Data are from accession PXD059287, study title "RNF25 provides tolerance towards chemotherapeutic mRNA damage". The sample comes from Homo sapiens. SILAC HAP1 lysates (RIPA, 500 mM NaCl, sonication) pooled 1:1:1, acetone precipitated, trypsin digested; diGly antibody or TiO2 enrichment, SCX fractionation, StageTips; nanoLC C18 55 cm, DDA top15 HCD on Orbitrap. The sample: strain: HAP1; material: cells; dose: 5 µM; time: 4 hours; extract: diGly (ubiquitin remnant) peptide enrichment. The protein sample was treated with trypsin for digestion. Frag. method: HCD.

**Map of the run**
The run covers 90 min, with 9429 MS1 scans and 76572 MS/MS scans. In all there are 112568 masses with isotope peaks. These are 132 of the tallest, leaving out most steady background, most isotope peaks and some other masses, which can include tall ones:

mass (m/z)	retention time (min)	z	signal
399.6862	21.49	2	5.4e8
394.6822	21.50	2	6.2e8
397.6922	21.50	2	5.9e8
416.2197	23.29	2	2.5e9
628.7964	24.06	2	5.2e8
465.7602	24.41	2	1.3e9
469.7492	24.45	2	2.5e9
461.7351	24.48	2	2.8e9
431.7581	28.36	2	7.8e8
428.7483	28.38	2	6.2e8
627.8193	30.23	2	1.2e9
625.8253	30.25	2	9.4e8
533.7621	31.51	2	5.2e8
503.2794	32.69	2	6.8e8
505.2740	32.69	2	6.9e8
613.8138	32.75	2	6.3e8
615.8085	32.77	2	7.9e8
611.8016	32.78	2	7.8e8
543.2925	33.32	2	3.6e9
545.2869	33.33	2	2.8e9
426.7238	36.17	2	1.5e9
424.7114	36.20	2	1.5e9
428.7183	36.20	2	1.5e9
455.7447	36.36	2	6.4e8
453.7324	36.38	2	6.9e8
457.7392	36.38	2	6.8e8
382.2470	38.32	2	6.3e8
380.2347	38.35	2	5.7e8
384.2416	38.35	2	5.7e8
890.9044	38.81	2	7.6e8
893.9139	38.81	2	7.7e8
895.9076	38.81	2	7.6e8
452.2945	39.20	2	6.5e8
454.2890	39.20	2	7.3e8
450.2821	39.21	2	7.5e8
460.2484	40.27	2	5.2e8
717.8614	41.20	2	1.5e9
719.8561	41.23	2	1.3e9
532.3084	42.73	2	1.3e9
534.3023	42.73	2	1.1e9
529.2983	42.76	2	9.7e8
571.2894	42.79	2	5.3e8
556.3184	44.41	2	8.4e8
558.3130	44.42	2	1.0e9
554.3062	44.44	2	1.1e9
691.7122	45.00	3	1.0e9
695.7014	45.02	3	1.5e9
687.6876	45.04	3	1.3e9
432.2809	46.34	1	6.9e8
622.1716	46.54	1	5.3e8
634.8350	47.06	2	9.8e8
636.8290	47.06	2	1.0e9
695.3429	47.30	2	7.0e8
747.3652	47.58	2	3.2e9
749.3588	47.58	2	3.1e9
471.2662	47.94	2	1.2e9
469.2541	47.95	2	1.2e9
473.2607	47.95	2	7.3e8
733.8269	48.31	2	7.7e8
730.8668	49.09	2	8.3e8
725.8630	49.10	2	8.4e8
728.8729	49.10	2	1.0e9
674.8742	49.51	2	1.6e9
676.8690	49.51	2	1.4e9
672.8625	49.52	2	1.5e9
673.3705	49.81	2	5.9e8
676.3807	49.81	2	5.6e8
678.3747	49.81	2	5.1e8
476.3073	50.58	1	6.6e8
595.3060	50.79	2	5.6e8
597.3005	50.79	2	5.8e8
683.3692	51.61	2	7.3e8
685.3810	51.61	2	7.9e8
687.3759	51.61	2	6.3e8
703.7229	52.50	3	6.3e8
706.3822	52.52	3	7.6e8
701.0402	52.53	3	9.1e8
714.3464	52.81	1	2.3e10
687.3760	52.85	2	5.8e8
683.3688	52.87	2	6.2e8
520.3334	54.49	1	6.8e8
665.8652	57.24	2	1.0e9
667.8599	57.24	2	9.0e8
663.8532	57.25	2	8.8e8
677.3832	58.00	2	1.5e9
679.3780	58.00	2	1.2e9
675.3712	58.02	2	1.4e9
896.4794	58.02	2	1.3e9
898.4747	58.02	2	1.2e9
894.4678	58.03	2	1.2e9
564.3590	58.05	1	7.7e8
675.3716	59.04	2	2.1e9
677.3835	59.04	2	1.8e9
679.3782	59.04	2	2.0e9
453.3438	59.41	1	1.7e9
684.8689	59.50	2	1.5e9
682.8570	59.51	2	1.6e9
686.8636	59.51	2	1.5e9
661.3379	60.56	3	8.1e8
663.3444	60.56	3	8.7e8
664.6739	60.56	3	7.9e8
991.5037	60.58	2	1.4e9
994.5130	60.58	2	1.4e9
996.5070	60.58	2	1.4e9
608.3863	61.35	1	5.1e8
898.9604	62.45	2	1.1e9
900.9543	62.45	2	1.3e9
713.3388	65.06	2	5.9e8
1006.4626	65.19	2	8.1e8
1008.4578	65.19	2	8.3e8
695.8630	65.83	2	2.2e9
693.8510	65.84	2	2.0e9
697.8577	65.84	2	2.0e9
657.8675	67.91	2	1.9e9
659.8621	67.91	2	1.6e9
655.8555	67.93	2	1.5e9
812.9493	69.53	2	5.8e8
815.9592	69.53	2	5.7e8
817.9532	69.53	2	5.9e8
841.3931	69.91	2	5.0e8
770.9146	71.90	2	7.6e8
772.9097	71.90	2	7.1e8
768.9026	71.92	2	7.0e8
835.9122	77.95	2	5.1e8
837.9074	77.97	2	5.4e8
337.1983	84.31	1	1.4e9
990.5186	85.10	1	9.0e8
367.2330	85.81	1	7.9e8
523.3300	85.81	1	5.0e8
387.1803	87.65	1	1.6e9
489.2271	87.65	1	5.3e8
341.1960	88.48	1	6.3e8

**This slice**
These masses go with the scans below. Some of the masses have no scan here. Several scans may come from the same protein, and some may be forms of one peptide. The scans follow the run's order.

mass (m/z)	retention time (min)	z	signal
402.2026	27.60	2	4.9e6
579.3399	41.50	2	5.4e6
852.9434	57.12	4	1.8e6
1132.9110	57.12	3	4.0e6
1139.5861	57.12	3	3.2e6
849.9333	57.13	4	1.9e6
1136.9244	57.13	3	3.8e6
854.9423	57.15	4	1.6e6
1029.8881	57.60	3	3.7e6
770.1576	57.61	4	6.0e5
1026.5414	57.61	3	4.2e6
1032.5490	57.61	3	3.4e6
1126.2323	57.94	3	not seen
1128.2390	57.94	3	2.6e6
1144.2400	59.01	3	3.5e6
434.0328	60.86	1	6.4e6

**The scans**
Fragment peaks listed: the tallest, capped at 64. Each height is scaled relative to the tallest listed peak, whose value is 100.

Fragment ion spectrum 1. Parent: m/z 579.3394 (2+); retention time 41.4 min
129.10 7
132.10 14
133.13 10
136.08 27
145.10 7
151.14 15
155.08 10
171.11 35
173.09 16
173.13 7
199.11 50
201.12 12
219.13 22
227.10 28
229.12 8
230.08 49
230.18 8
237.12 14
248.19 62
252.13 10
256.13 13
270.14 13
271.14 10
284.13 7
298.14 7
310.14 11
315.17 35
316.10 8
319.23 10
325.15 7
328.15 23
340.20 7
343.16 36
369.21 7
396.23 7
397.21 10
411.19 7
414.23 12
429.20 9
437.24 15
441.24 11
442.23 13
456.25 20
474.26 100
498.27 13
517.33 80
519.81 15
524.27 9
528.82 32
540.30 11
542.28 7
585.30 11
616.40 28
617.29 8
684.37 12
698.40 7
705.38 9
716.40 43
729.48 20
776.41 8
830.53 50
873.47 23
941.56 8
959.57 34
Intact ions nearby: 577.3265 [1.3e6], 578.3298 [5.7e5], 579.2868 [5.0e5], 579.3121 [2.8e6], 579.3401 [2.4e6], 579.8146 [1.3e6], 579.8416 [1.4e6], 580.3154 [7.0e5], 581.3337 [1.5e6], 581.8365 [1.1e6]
Labelled peaks: 133.13 = y1-H2O, 145.10 = internal TA-CO, 151.14 = y1, 155.08 = internal TA-H2O, 171.11 = a2, 173.09 = internal TA, 199.11 = b2, 227.10 = internal PE, 230.18 = y2-H2O, 248.19 = y2, 252.13 = internal PTA-H2O, 270.14 = internal PTA, 310.14 = b3-H2O, 319.23 = y3, 328.15 = b3, 369.21 = internal VPTA, 411.19 = b4-H2O, 429.20 = b4, 441.24 = internal PETL, 517.33 = y5, 519.81 = y10-H2O(2+), 524.27 = b5-H2O, 528.82 = y10(2+), 540.30 = internal PETLV, 542.28 = b5, 616.40 = y6, 729.48 = y7, 830.53 = y8, 941.56 = y9-H2O, 959.57 = y9
First choice: TPETLVPTAPK(+4.03)
Certainty: secure
From: Mediator of DNA damage checkpoint protein 1 (MDC1, Q14676)

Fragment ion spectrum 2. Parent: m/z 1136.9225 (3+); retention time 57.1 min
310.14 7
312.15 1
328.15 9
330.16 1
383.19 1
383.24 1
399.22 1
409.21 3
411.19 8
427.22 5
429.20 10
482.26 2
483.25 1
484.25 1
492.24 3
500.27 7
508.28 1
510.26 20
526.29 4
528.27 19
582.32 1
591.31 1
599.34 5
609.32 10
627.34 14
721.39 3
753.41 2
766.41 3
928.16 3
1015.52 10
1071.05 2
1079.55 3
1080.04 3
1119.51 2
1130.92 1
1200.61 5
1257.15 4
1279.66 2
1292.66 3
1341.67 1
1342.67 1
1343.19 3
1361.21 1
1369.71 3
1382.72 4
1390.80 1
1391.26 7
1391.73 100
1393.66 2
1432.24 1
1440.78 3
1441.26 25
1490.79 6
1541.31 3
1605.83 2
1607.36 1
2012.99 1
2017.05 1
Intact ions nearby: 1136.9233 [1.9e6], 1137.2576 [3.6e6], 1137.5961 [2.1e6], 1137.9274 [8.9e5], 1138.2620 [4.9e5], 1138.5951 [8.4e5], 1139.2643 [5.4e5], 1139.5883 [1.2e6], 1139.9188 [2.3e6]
Labelled peaks: 310.14 = b3-H2O, 312.15 = internal ETV-H2O, 328.15 = b3, 330.16 = internal ETV, 411.19 = b4-H2O, 427.22 = internal PETV, 429.20 = b4, 500.27 = a5, 510.26 = b5-H2O, 526.29 = internal PETVV, 528.27 = b5, 599.34 = a6, 609.32 = b6-H2O, 627.34 = b6, 721.39 = y13(2+), 766.41 = y7, 1015.52 = y19(2+), 1079.55 = y20(2+), 1130.92 = precursor-H2O(3+), 1200.61 = y22(2+), 1257.15 = y23(2+), 1279.66 = y12, 1292.66 = y24(2+), 1343.19 = y25(2+), 1382.72 = y26-H2O(2+), 1391.73 = y26(2+), 1432.24 = y27-H2O(2+), 1441.26 = y27(2+), 1490.79 = y28(2+), 1541.31 = y29(2+), 1605.83 = y30(2+), 2012.99 = y19-NH3
First choice: TPETVVPTALELQPSTSTDR(+6.02)PVTSEPTSQATR(+6.02)
Certainty: probable
From: Mediator of DNA damage checkpoint protein 1 (MDC1, Q14676)

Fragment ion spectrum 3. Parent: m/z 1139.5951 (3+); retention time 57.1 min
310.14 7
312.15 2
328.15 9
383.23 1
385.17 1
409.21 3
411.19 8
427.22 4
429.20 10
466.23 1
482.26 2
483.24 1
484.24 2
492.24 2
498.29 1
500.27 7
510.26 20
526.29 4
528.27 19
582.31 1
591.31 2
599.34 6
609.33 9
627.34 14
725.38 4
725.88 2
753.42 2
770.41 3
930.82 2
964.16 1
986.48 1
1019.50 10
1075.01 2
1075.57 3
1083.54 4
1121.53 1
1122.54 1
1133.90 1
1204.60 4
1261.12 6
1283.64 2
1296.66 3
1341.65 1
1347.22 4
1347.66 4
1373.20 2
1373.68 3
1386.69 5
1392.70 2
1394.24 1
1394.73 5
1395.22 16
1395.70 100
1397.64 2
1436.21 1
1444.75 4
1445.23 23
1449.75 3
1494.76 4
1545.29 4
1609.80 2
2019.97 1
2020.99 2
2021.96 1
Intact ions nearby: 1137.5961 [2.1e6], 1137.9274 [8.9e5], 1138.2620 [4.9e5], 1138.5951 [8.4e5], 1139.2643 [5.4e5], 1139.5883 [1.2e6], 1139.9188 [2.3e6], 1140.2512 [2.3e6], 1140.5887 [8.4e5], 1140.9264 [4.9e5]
Relative to scan 2, this peptide measures about 8.02 Da heavier. The peaks in common include that scan's b3, b4, b5 and b6. Shifted by that mass, divided by the ion's charge: scan 2's y19(2+) to 1019.50, y22(2+) to 1204.60, y24(2+) to 1296.66.
Labelled peaks: 310.14 = b3-H2O, 328.15 = b3, 383.23 = internal PTAL, 411.19 = b4-H2O, 427.22 = internal PETV, 429.20 = b4, 500.27 = a5, 510.26 = b5-H2O, 526.29 = internal PETVV, 528.27 = b5, 599.34 = a6, 609.33 = b6-H2O, 627.34 = b6, 725.38 = y13(2+), 770.41 = y7, 986.48 = y9, 1019.50 = y19(2+), 1075.01 = y20-NH3(2+), 1083.54 = y20(2+), 1133.90 = precursor-NH3(3+), 1204.60 = y22(2+), 1261.12 = y23(2+), 1283.64 = y12, 1296.66 = y24(2+), 1386.69 = y26-H2O(2+), 1395.70 = y26(2+), 1436.21 = y27-H2O(2+), 1445.23 = y27(2+), 1449.75 = y13, 1494.76 = y28(2+), 1545.29 = y29(2+), 1609.80 = y30(2+), 2019.97 = y19-H2O, 2020.99 = y19-NH3
First choice: TPETVVPTALELQPSTSTDR(+10.01)PVTSEPTSQATR(+10.01)
Certainty: probable
From: Mediator of DNA damage checkpoint protein 1 (MDC1, Q14676)

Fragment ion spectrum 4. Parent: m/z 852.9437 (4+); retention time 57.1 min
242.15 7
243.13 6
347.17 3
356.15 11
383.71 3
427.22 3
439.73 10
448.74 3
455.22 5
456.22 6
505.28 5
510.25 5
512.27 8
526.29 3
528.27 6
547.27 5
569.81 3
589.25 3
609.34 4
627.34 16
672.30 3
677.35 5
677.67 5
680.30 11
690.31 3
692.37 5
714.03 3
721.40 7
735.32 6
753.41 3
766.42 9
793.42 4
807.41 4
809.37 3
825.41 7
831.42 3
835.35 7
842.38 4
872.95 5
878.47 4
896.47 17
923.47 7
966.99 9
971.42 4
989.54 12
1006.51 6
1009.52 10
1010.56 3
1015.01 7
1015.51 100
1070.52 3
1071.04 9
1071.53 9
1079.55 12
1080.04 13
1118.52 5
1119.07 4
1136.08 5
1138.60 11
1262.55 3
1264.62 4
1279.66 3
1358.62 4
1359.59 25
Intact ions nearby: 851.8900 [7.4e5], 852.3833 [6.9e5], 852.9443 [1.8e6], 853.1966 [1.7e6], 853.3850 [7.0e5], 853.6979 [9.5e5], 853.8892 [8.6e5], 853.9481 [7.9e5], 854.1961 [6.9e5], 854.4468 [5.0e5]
The same neutral mass as scan 2, in a different charge state and at about the same time. The peaks in common include scan 2's b5, b6, y7, y12, y13(2+), y19(2+) and y20(2+).
Labelled peaks: 242.15 = internal LQ, 243.13 = internal LE, 383.71 = y7(2+), 427.22 = internal PETV, 510.25 = b5-H2O, 512.27 = internal PTALE, 526.29 = internal PETVV, 528.27 = b5, 589.25 = internal PSTSTD, 627.34 = b6, 677.35 = y19(3+), 721.40 = y13(2+), 766.42 = y7, 807.41 = b8-H2O, 872.95 = y16(2+), 878.47 = b9-H2O, 896.47 = b9, 923.47 = y17(2+), 966.99 = y18(2+), 1006.51 = y19-H2O(2+), 1015.51 = y19(2+), 1070.52 = y20-H2O(2+), 1071.04 = y20-NH3(2+), 1079.55 = y20(2+), 1136.08 = y21(2+), 1138.60 = b11, 1279.66 = y12
First choice: TPETVVPTALELQPSTSTDR(+6.02)PVTSEPTSQATR(+6.02)
Certainty: probable
From: Mediator of DNA damage checkpoint protein 1 (MDC1, Q14676)

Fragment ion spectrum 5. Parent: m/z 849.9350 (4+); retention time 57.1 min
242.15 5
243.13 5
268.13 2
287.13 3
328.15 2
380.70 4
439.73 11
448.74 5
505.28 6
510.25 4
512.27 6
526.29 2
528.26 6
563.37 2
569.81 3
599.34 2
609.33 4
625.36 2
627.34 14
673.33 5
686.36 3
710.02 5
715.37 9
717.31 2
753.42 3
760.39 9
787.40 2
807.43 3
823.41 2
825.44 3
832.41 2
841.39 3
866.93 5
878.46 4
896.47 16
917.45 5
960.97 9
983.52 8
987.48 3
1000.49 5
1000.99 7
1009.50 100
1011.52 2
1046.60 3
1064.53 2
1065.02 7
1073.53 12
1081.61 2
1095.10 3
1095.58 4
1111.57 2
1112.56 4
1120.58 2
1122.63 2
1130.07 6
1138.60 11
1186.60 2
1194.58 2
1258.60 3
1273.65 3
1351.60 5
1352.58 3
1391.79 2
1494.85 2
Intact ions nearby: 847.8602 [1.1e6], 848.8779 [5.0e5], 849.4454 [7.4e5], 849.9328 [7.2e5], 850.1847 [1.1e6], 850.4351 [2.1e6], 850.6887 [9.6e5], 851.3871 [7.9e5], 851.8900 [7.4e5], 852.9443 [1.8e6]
Against scan 2, the neutral mass is about 12.03 Da lighter. The peaks in common include scan 2's b3, b5 and b6. Shifted by that mass, divided by the ion's charge: that scan's y13(2+) to 715.37, y19(2+) to 1009.50, y20(2+) to 1073.53, y22(2+) to 1194.58.
Labelled peaks: 242.15 = internal LQ, 243.13 = internal LE, 287.13 = internal SQA, 328.15 = b3, 380.70 = y7(2+), 510.25 = b5-H2O, 512.27 = internal PTALE, 526.29 = internal PETVV, 528.26 = b5, 599.34 = a6, 609.33 = b6-H2O, 625.36 = internal PTALEL, 627.34 = b6, 673.33 = y19(3+), 715.37 = y13(2+), 760.39 = y7, 807.43 = b8-H2O, 823.41 = y15(2+), 825.44 = b8, 866.93 = y16(2+), 878.46 = b9-H2O, 896.47 = b9, 917.45 = y17(2+), 960.97 = y18(2+), 1000.49 = y19-H2O(2+), 1000.99 = y19-NH3(2+), 1009.50 = y19(2+), 1064.53 = y20-H2O(2+), 1065.02 = y20-NH3(2+), 1073.53 = y20(2+), 1120.58 = b11-H2O, 1130.07 = y21(2+), 1138.60 = b11, 1194.58 = y22(2+), 1273.65 = y12
First choice: TPETVVPTALELQPSTSTDRPVTSEPTSQATR
Certainty: secure
From: Mediator of DNA damage checkpoint protein 1 (MDC1, Q14676)

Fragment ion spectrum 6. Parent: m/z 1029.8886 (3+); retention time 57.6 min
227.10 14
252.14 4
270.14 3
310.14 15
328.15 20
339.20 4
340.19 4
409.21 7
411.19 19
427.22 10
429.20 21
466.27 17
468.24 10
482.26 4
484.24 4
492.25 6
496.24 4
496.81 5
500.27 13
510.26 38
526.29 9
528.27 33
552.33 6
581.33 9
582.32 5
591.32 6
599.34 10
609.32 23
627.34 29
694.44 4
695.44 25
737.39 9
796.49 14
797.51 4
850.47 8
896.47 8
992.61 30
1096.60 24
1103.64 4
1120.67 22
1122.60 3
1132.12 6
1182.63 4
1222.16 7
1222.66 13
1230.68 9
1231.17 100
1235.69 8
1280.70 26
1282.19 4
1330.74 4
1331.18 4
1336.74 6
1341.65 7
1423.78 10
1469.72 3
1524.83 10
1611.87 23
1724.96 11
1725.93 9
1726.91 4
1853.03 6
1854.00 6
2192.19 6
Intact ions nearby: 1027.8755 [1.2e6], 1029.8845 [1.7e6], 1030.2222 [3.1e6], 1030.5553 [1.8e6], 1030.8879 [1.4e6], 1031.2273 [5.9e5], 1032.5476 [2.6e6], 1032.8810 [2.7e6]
Labelled peaks: 227.10 = internal PE, 252.14 = internal PTA-H2O, 270.14 = internal PTA, 310.14 = b3-H2O, 328.15 = b3, 340.19 = internal PEL, 411.19 = b4-H2O, 427.22 = internal PETV, 429.20 = b4, 466.27 = y4, 468.24 = internal PELQ, 496.24 = internal PTAPE, 496.81 = y9(2+), 500.27 = a5, 510.26 = b5-H2O, 526.29 = internal PETVV, 528.27 = b5, 552.33 = y10-NH3(2+), 581.33 = internal PELQI, 599.34 = a6, 609.32 = b6-H2O, 627.34 = b6, 695.44 = y6, 796.49 = y7, 896.47 = b9, 992.61 = y9, 1096.60 = y20(2+), 1103.64 = y10-NH3, 1120.67 = y10, 1132.12 = y21(2+), 1182.63 = y22(2+), 1222.16 = y23-H2O(2+), 1222.66 = y23-NH3(2+), 1231.17 = y23(2+), 1235.69 = y11, 1280.70 = y24(2+), 1336.74 = y12, 1423.78 = y13, 1524.83 = y14, 1611.87 = y15, 1724.96 = y16, 1853.03 = y17, 2192.19 = y20
First choice: TPETVVPTAPELQISTSTDQPVTPK(+4.03)PTSR(+6.02)
Certainty: secure
From: Mediator of DNA damage checkpoint protein 1 (MDC1, Q14676)

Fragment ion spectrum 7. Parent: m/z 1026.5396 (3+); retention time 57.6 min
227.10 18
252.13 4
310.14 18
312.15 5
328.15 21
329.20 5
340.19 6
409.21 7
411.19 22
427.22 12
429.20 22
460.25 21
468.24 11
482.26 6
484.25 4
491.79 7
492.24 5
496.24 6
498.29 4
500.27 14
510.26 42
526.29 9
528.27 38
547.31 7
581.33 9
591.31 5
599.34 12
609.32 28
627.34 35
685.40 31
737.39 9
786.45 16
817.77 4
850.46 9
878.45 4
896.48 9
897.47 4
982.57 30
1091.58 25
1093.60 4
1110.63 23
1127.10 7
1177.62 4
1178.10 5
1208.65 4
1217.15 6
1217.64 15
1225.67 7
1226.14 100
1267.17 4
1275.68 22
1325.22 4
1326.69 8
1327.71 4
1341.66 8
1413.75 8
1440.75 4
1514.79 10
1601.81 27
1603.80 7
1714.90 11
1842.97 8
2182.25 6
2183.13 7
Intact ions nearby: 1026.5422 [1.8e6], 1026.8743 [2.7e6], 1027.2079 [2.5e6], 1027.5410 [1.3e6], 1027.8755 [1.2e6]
Compared with scan 6, the neutral mass is about 10.05 Da lighter. Shared peaks include that scan's b3, b4, b5, b6 and b9. Shifted by that mass, divided by the ion's charge: that scan's y6 to 685.40, y7 to 786.45, y9 to 982.57, y9(2+) to 491.79, y10 to 1110.63.
Labelled peaks: 227.10 = internal PE, 310.14 = b3-H2O, 328.15 = b3, 340.19 = internal PEL, 411.19 = b4-H2O, 427.22 = internal PETV, 429.20 = b4, 460.25 = y4, 468.24 = internal PELQ, 491.79 = y9(2+), 496.24 = internal PTAPE, 500.27 = a5, 510.26 = b5-H2O, 526.29 = internal PETVV, 528.27 = b5, 547.31 = y10-NH3(2+), 581.33 = internal PELQI, 599.34 = a6, 609.32 = b6-H2O, 627.34 = b6, 685.40 = y6, 786.45 = y7, 878.45 = b9-H2O, 896.48 = b9, 982.57 = y9, 1091.58 = y20(2+), 1093.60 = y10-NH3, 1110.63 = y10, 1127.10 = y21(2+), 1177.62 = y22(2+), 1208.65 = y11-NH3, 1217.15 = y23-H2O(2+), 1217.64 = b12-H2O, 1225.67 = y11, 1226.14 = y23(2+), 1267.17 = y24-NH3(2+), 1275.68 = y24(2+), 1325.22 = y25(2+), 1326.69 = y12, 1413.75 = y13, 1514.79 = y14, 1601.81 = y15, 1714.90 = y16, 1842.97 = y17
First choice: TPETVVPTAPELQISTSTDQPVTPKPTSR
Certainty: secure
From: Mediator of DNA damage checkpoint protein 1 (MDC1, Q14676)

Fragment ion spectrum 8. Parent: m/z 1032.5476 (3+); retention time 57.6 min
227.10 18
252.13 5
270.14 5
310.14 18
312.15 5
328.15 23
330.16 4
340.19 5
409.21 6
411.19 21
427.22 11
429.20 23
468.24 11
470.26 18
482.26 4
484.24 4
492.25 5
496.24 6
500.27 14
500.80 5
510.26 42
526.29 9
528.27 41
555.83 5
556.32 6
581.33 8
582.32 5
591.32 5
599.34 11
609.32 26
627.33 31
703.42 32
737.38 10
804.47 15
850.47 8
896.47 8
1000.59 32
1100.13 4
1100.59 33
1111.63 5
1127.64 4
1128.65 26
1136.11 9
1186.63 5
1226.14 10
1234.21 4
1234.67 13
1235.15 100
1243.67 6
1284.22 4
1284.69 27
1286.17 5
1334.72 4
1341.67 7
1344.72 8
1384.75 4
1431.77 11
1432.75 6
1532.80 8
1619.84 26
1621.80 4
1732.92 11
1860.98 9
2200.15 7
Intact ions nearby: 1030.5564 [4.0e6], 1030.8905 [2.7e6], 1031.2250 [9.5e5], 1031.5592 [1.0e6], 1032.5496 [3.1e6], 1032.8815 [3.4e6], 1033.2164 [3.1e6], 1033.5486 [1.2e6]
Compared with scan 7, the neutral mass is about 18.02 Da heavier. Shared peaks include that scan's b3, b4, b5, b6 and b9. Shifted by that mass, divided by the ion's charge: that scan's y6 to 703.42, y7 to 804.47, y9 to 1000.59, y9(2+) to 500.80, y10 to 1128.65.
Labelled peaks: 227.10 = internal PE, 252.13 = internal PTA-H2O, 270.14 = internal PTA, 310.14 = b3-H2O, 312.15 = internal ETV-H2O, 328.15 = b3, 330.16 = internal ETV, 340.19 = internal PEL, 411.19 = b4-H2O, 427.22 = internal PETV, 429.20 = b4, 468.24 = internal PELQ, 470.26 = y4, 496.24 = internal PTAPE, 500.27 = a5, 500.80 = y9(2+), 510.26 = b5-H2O, 526.29 = internal PETVV, 528.27 = b5, 555.83 = y10-H2O(2+), 556.32 = y10-NH3(2+), 581.33 = internal PELQI, 599.34 = a6, 609.32 = b6-H2O, 627.33 = b6, 703.42 = y6, 804.47 = y7, 896.47 = b9, 1000.59 = y9, 1100.59 = y20(2+), 1111.63 = y10-NH3, 1128.65 = y10, 1136.11 = y21(2+), 1186.63 = y22(2+), 1226.14 = y23-H2O(2+), 1235.15 = y23(2+), 1243.67 = y11, 1284.69 = y24(2+), 1344.72 = y12, 1384.75 = y26(2+), 1431.77 = y13, 1532.80 = y14, 1619.84 = y15, 1732.92 = y16, 1860.98 = y17, 2200.15 = y20
First choice: TPETVVPTAPELQISTSTDQPVTPK(+8.01)PTSR(+10.01)
Certainty: secure
From: Mediator of DNA damage checkpoint protein 1 (MDC1, Q14676)

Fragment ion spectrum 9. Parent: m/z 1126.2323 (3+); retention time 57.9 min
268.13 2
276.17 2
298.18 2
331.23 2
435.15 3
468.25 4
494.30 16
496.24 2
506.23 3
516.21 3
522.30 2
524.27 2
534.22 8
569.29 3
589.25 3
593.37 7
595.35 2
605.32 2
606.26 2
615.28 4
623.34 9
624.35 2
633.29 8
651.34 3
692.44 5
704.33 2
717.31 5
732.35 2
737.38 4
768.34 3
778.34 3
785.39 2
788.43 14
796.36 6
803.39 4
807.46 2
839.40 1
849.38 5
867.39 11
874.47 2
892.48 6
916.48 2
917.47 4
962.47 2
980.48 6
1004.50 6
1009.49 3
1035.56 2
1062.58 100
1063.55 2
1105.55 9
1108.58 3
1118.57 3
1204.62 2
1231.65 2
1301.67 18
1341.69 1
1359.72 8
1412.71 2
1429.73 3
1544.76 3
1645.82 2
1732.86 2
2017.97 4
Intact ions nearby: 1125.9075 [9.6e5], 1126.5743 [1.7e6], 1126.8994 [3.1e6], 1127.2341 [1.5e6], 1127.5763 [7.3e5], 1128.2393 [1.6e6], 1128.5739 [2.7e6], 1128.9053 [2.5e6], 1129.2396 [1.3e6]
Labelled peaks: 276.17 = y2, 298.18 = internal VPT, 468.25 = internal PELQ, 494.30 = internal PVVPT, 522.30 = internal PEPVV, 524.27 = b5, 589.25 = internal PSTSTD, 595.35 = a6, 623.34 = b6, 651.34 = y12(2+), 788.43 = y7, 874.47 = b9-H2O, 892.48 = b9, 917.47 = y8, 1004.50 = y9, 1009.49 = y19(2+), 1105.55 = y10, 1118.57 = b11, 1204.62 = y11, 1231.65 = b12, 1301.67 = y12, 1359.72 = b13, 1412.71 = y13-NH3, 1429.73 = y13, 1544.76 = y14, 1645.82 = y15, 2017.97 = y19
First choice: TPEPVVPTAPELQPSTSTDQPVTSEPTSQVTR
Certainty: secure
From: Mediator of DNA damage checkpoint protein 1 (MDC1, Q14676)

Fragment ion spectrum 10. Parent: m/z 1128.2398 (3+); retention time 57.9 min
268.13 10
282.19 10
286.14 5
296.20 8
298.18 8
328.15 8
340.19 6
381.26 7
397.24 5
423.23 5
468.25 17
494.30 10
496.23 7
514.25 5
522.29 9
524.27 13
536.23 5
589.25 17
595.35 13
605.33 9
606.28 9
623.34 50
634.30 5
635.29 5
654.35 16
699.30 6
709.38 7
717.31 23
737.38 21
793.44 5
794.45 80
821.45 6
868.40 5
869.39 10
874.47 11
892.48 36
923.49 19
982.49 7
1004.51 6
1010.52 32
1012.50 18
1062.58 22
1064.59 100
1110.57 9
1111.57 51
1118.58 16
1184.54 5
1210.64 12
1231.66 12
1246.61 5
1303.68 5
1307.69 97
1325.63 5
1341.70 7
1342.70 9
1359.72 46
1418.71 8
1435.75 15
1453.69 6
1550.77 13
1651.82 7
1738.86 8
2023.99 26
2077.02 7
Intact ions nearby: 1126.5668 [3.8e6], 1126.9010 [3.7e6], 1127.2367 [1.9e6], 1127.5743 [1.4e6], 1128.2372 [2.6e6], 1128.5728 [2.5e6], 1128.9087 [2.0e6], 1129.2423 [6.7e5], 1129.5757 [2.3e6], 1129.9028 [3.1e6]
Against scan 9, this peptide measures about 6.02 Da heavier. Shared peaks include scan 9's b5, b6, b9, b11, b12 and b13. Moved by the same mass: scan 9's y2 to 282.19, y7 to 794.45, y8 to 923.49, y9 to 1010.52, y10 to 1111.57.
Labelled peaks: 268.13 = internal PST-H2O, 282.19 = y2, 286.14 = internal PST, 296.20 = internal PVV, 298.18 = internal VPT, 328.15 = b3, 340.19 = internal PEL, 381.26 = y3, 397.24 = internal VVPT, 423.23 = internal PEPV, 468.25 = internal PELQ, 494.30 = internal PVVPT, 514.25 = internal PVTSE, 522.29 = internal PEPVV, 524.27 = b5, 589.25 = internal PSTSTD, 605.33 = b6-H2O, 623.34 = b6, 654.35 = y12(2+), 709.38 = y13-H2O(2+), 794.45 = y7, 821.45 = b8, 874.47 = b9-H2O, 892.48 = b9, 923.49 = y8, 1010.52 = y9, 1012.50 = y19(2+), 1111.57 = y10, 1118.58 = b11, 1210.64 = y11, 1231.66 = b12, 1307.69 = y12, 1341.70 = b13-H2O, 1342.70 = b13-NH3, 1359.72 = b13, 1418.71 = y13-NH3, 1435.75 = y13, 1550.77 = y14, 1651.82 = y15, 1738.86 = y16, 2023.99 = y19
First choice: TPEPVVPTAPELQPSTSTDQPVTSEPTSQVTR(+6.02)
Certainty: secure
From: Mediator of DNA damage checkpoint protein 1 (MDC1, Q14676)

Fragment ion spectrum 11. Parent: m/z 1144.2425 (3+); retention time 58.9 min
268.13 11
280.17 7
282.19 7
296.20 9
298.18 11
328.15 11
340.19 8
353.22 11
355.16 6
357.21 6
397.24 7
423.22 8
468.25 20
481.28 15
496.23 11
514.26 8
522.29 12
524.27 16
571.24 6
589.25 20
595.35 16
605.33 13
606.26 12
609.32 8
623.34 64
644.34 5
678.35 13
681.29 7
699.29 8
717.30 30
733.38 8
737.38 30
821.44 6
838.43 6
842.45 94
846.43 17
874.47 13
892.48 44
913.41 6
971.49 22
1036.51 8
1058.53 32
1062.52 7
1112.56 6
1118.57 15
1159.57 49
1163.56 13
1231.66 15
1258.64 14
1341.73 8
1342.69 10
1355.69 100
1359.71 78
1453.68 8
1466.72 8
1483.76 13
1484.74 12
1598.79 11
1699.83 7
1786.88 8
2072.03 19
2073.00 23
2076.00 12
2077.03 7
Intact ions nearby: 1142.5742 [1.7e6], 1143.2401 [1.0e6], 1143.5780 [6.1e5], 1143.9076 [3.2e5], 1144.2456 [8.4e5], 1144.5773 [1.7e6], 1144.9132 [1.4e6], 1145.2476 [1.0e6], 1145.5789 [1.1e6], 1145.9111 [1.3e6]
Labelled peaks: 280.17 = internal VPT-H2O, 282.19 = y2, 296.20 = internal PVV, 298.18 = internal VPT, 328.15 = b3, 340.19 = internal PEL, 353.22 = y3, 423.22 = internal PEPV, 468.25 = internal PELQ, 481.28 = y4, 522.29 = internal PEPVV, 524.27 = b5, 589.25 = internal PSTSTD, 595.35 = a6, 605.33 = b6-H2O, 609.32 = internal PTAPEL, 623.34 = b6, 644.34 = y5, 678.35 = y12(2+), 733.38 = y13-H2O(2+), 821.44 = b8, 842.45 = y7, 874.47 = b9-H2O, 892.48 = b9, 971.49 = y8, 1036.51 = y19(2+), 1058.53 = y9, 1118.57 = b11, 1159.57 = y10, 1231.66 = b12, 1258.64 = y11, 1341.73 = b13-H2O, 1342.69 = b13-NH3, 1355.69 = y12, 1359.71 = b13, 1466.72 = y13-NH3, 1483.76 = y13, 1598.79 = y14, 1699.83 = y15, 1786.88 = y16, 2076.00 = b20
First choice: TPEPVVPTAPELQPSTSTDQPVTSEPTYQATR(+6.02)
Certainty: secure
From: Mediator of DNA damage checkpoint protein 1 (MDC1, Q14676)

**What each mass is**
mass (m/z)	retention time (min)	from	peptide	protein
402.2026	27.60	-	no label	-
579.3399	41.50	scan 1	TPETLVPTAPK(+4.03)	MDC1
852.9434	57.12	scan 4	TPETVVPTALELQPSTSTDR(+6.02)PVTSEPTSQATR(+6.02)	MDC1
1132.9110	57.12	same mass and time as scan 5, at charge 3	TPETVVPTALELQPSTSTDRPVTSEPTSQATR	MDC1
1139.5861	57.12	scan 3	TPETVVPTALELQPSTSTDR(+10.01)PVTSEPTSQATR(+10.01)	MDC1
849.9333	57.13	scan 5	TPETVVPTALELQPSTSTDRPVTSEPTSQATR	MDC1
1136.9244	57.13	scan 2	TPETVVPTALELQPSTSTDR(+6.02)PVTSEPTSQATR(+6.02)	MDC1
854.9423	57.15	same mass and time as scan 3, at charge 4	TPETVVPTALELQPSTSTDR(+10.01)PVTSEPTSQATR(+10.01)	MDC1
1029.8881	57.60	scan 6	TPETVVPTAPELQISTSTDQPVTPK(+4.03)PTSR(+6.02)	MDC1
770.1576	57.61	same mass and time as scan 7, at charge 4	TPETVVPTAPELQISTSTDQPVTPKPTSR	MDC1
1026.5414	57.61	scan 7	TPETVVPTAPELQISTSTDQPVTPKPTSR	MDC1
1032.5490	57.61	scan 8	TPETVVPTAPELQISTSTDQPVTPK(+8.01)PTSR(+10.01)	MDC1
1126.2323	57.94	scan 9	TPEPVVPTAPELQPSTSTDQPVTSEPTSQVTR	MDC1
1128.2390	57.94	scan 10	TPEPVVPTAPELQPSTSTDQPVTSEPTSQVTR(+6.02)	MDC1
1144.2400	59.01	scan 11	TPEPVVPTAPELQPSTSTDQPVTSEPTYQATR(+6.02)	MDC1
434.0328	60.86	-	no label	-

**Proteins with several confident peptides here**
- Scans 1, 2, 3, 4, 5, 6, 7, 8, 9, 10 and 11: 5 peptides of Mediator of DNA damage checkpoint protein 1 (MDC1, Q14676). These scans cover residues 1157-1188, 1198-1229, 1239-1270, 1321-1349 and 1403-1413 of its 2089 residues.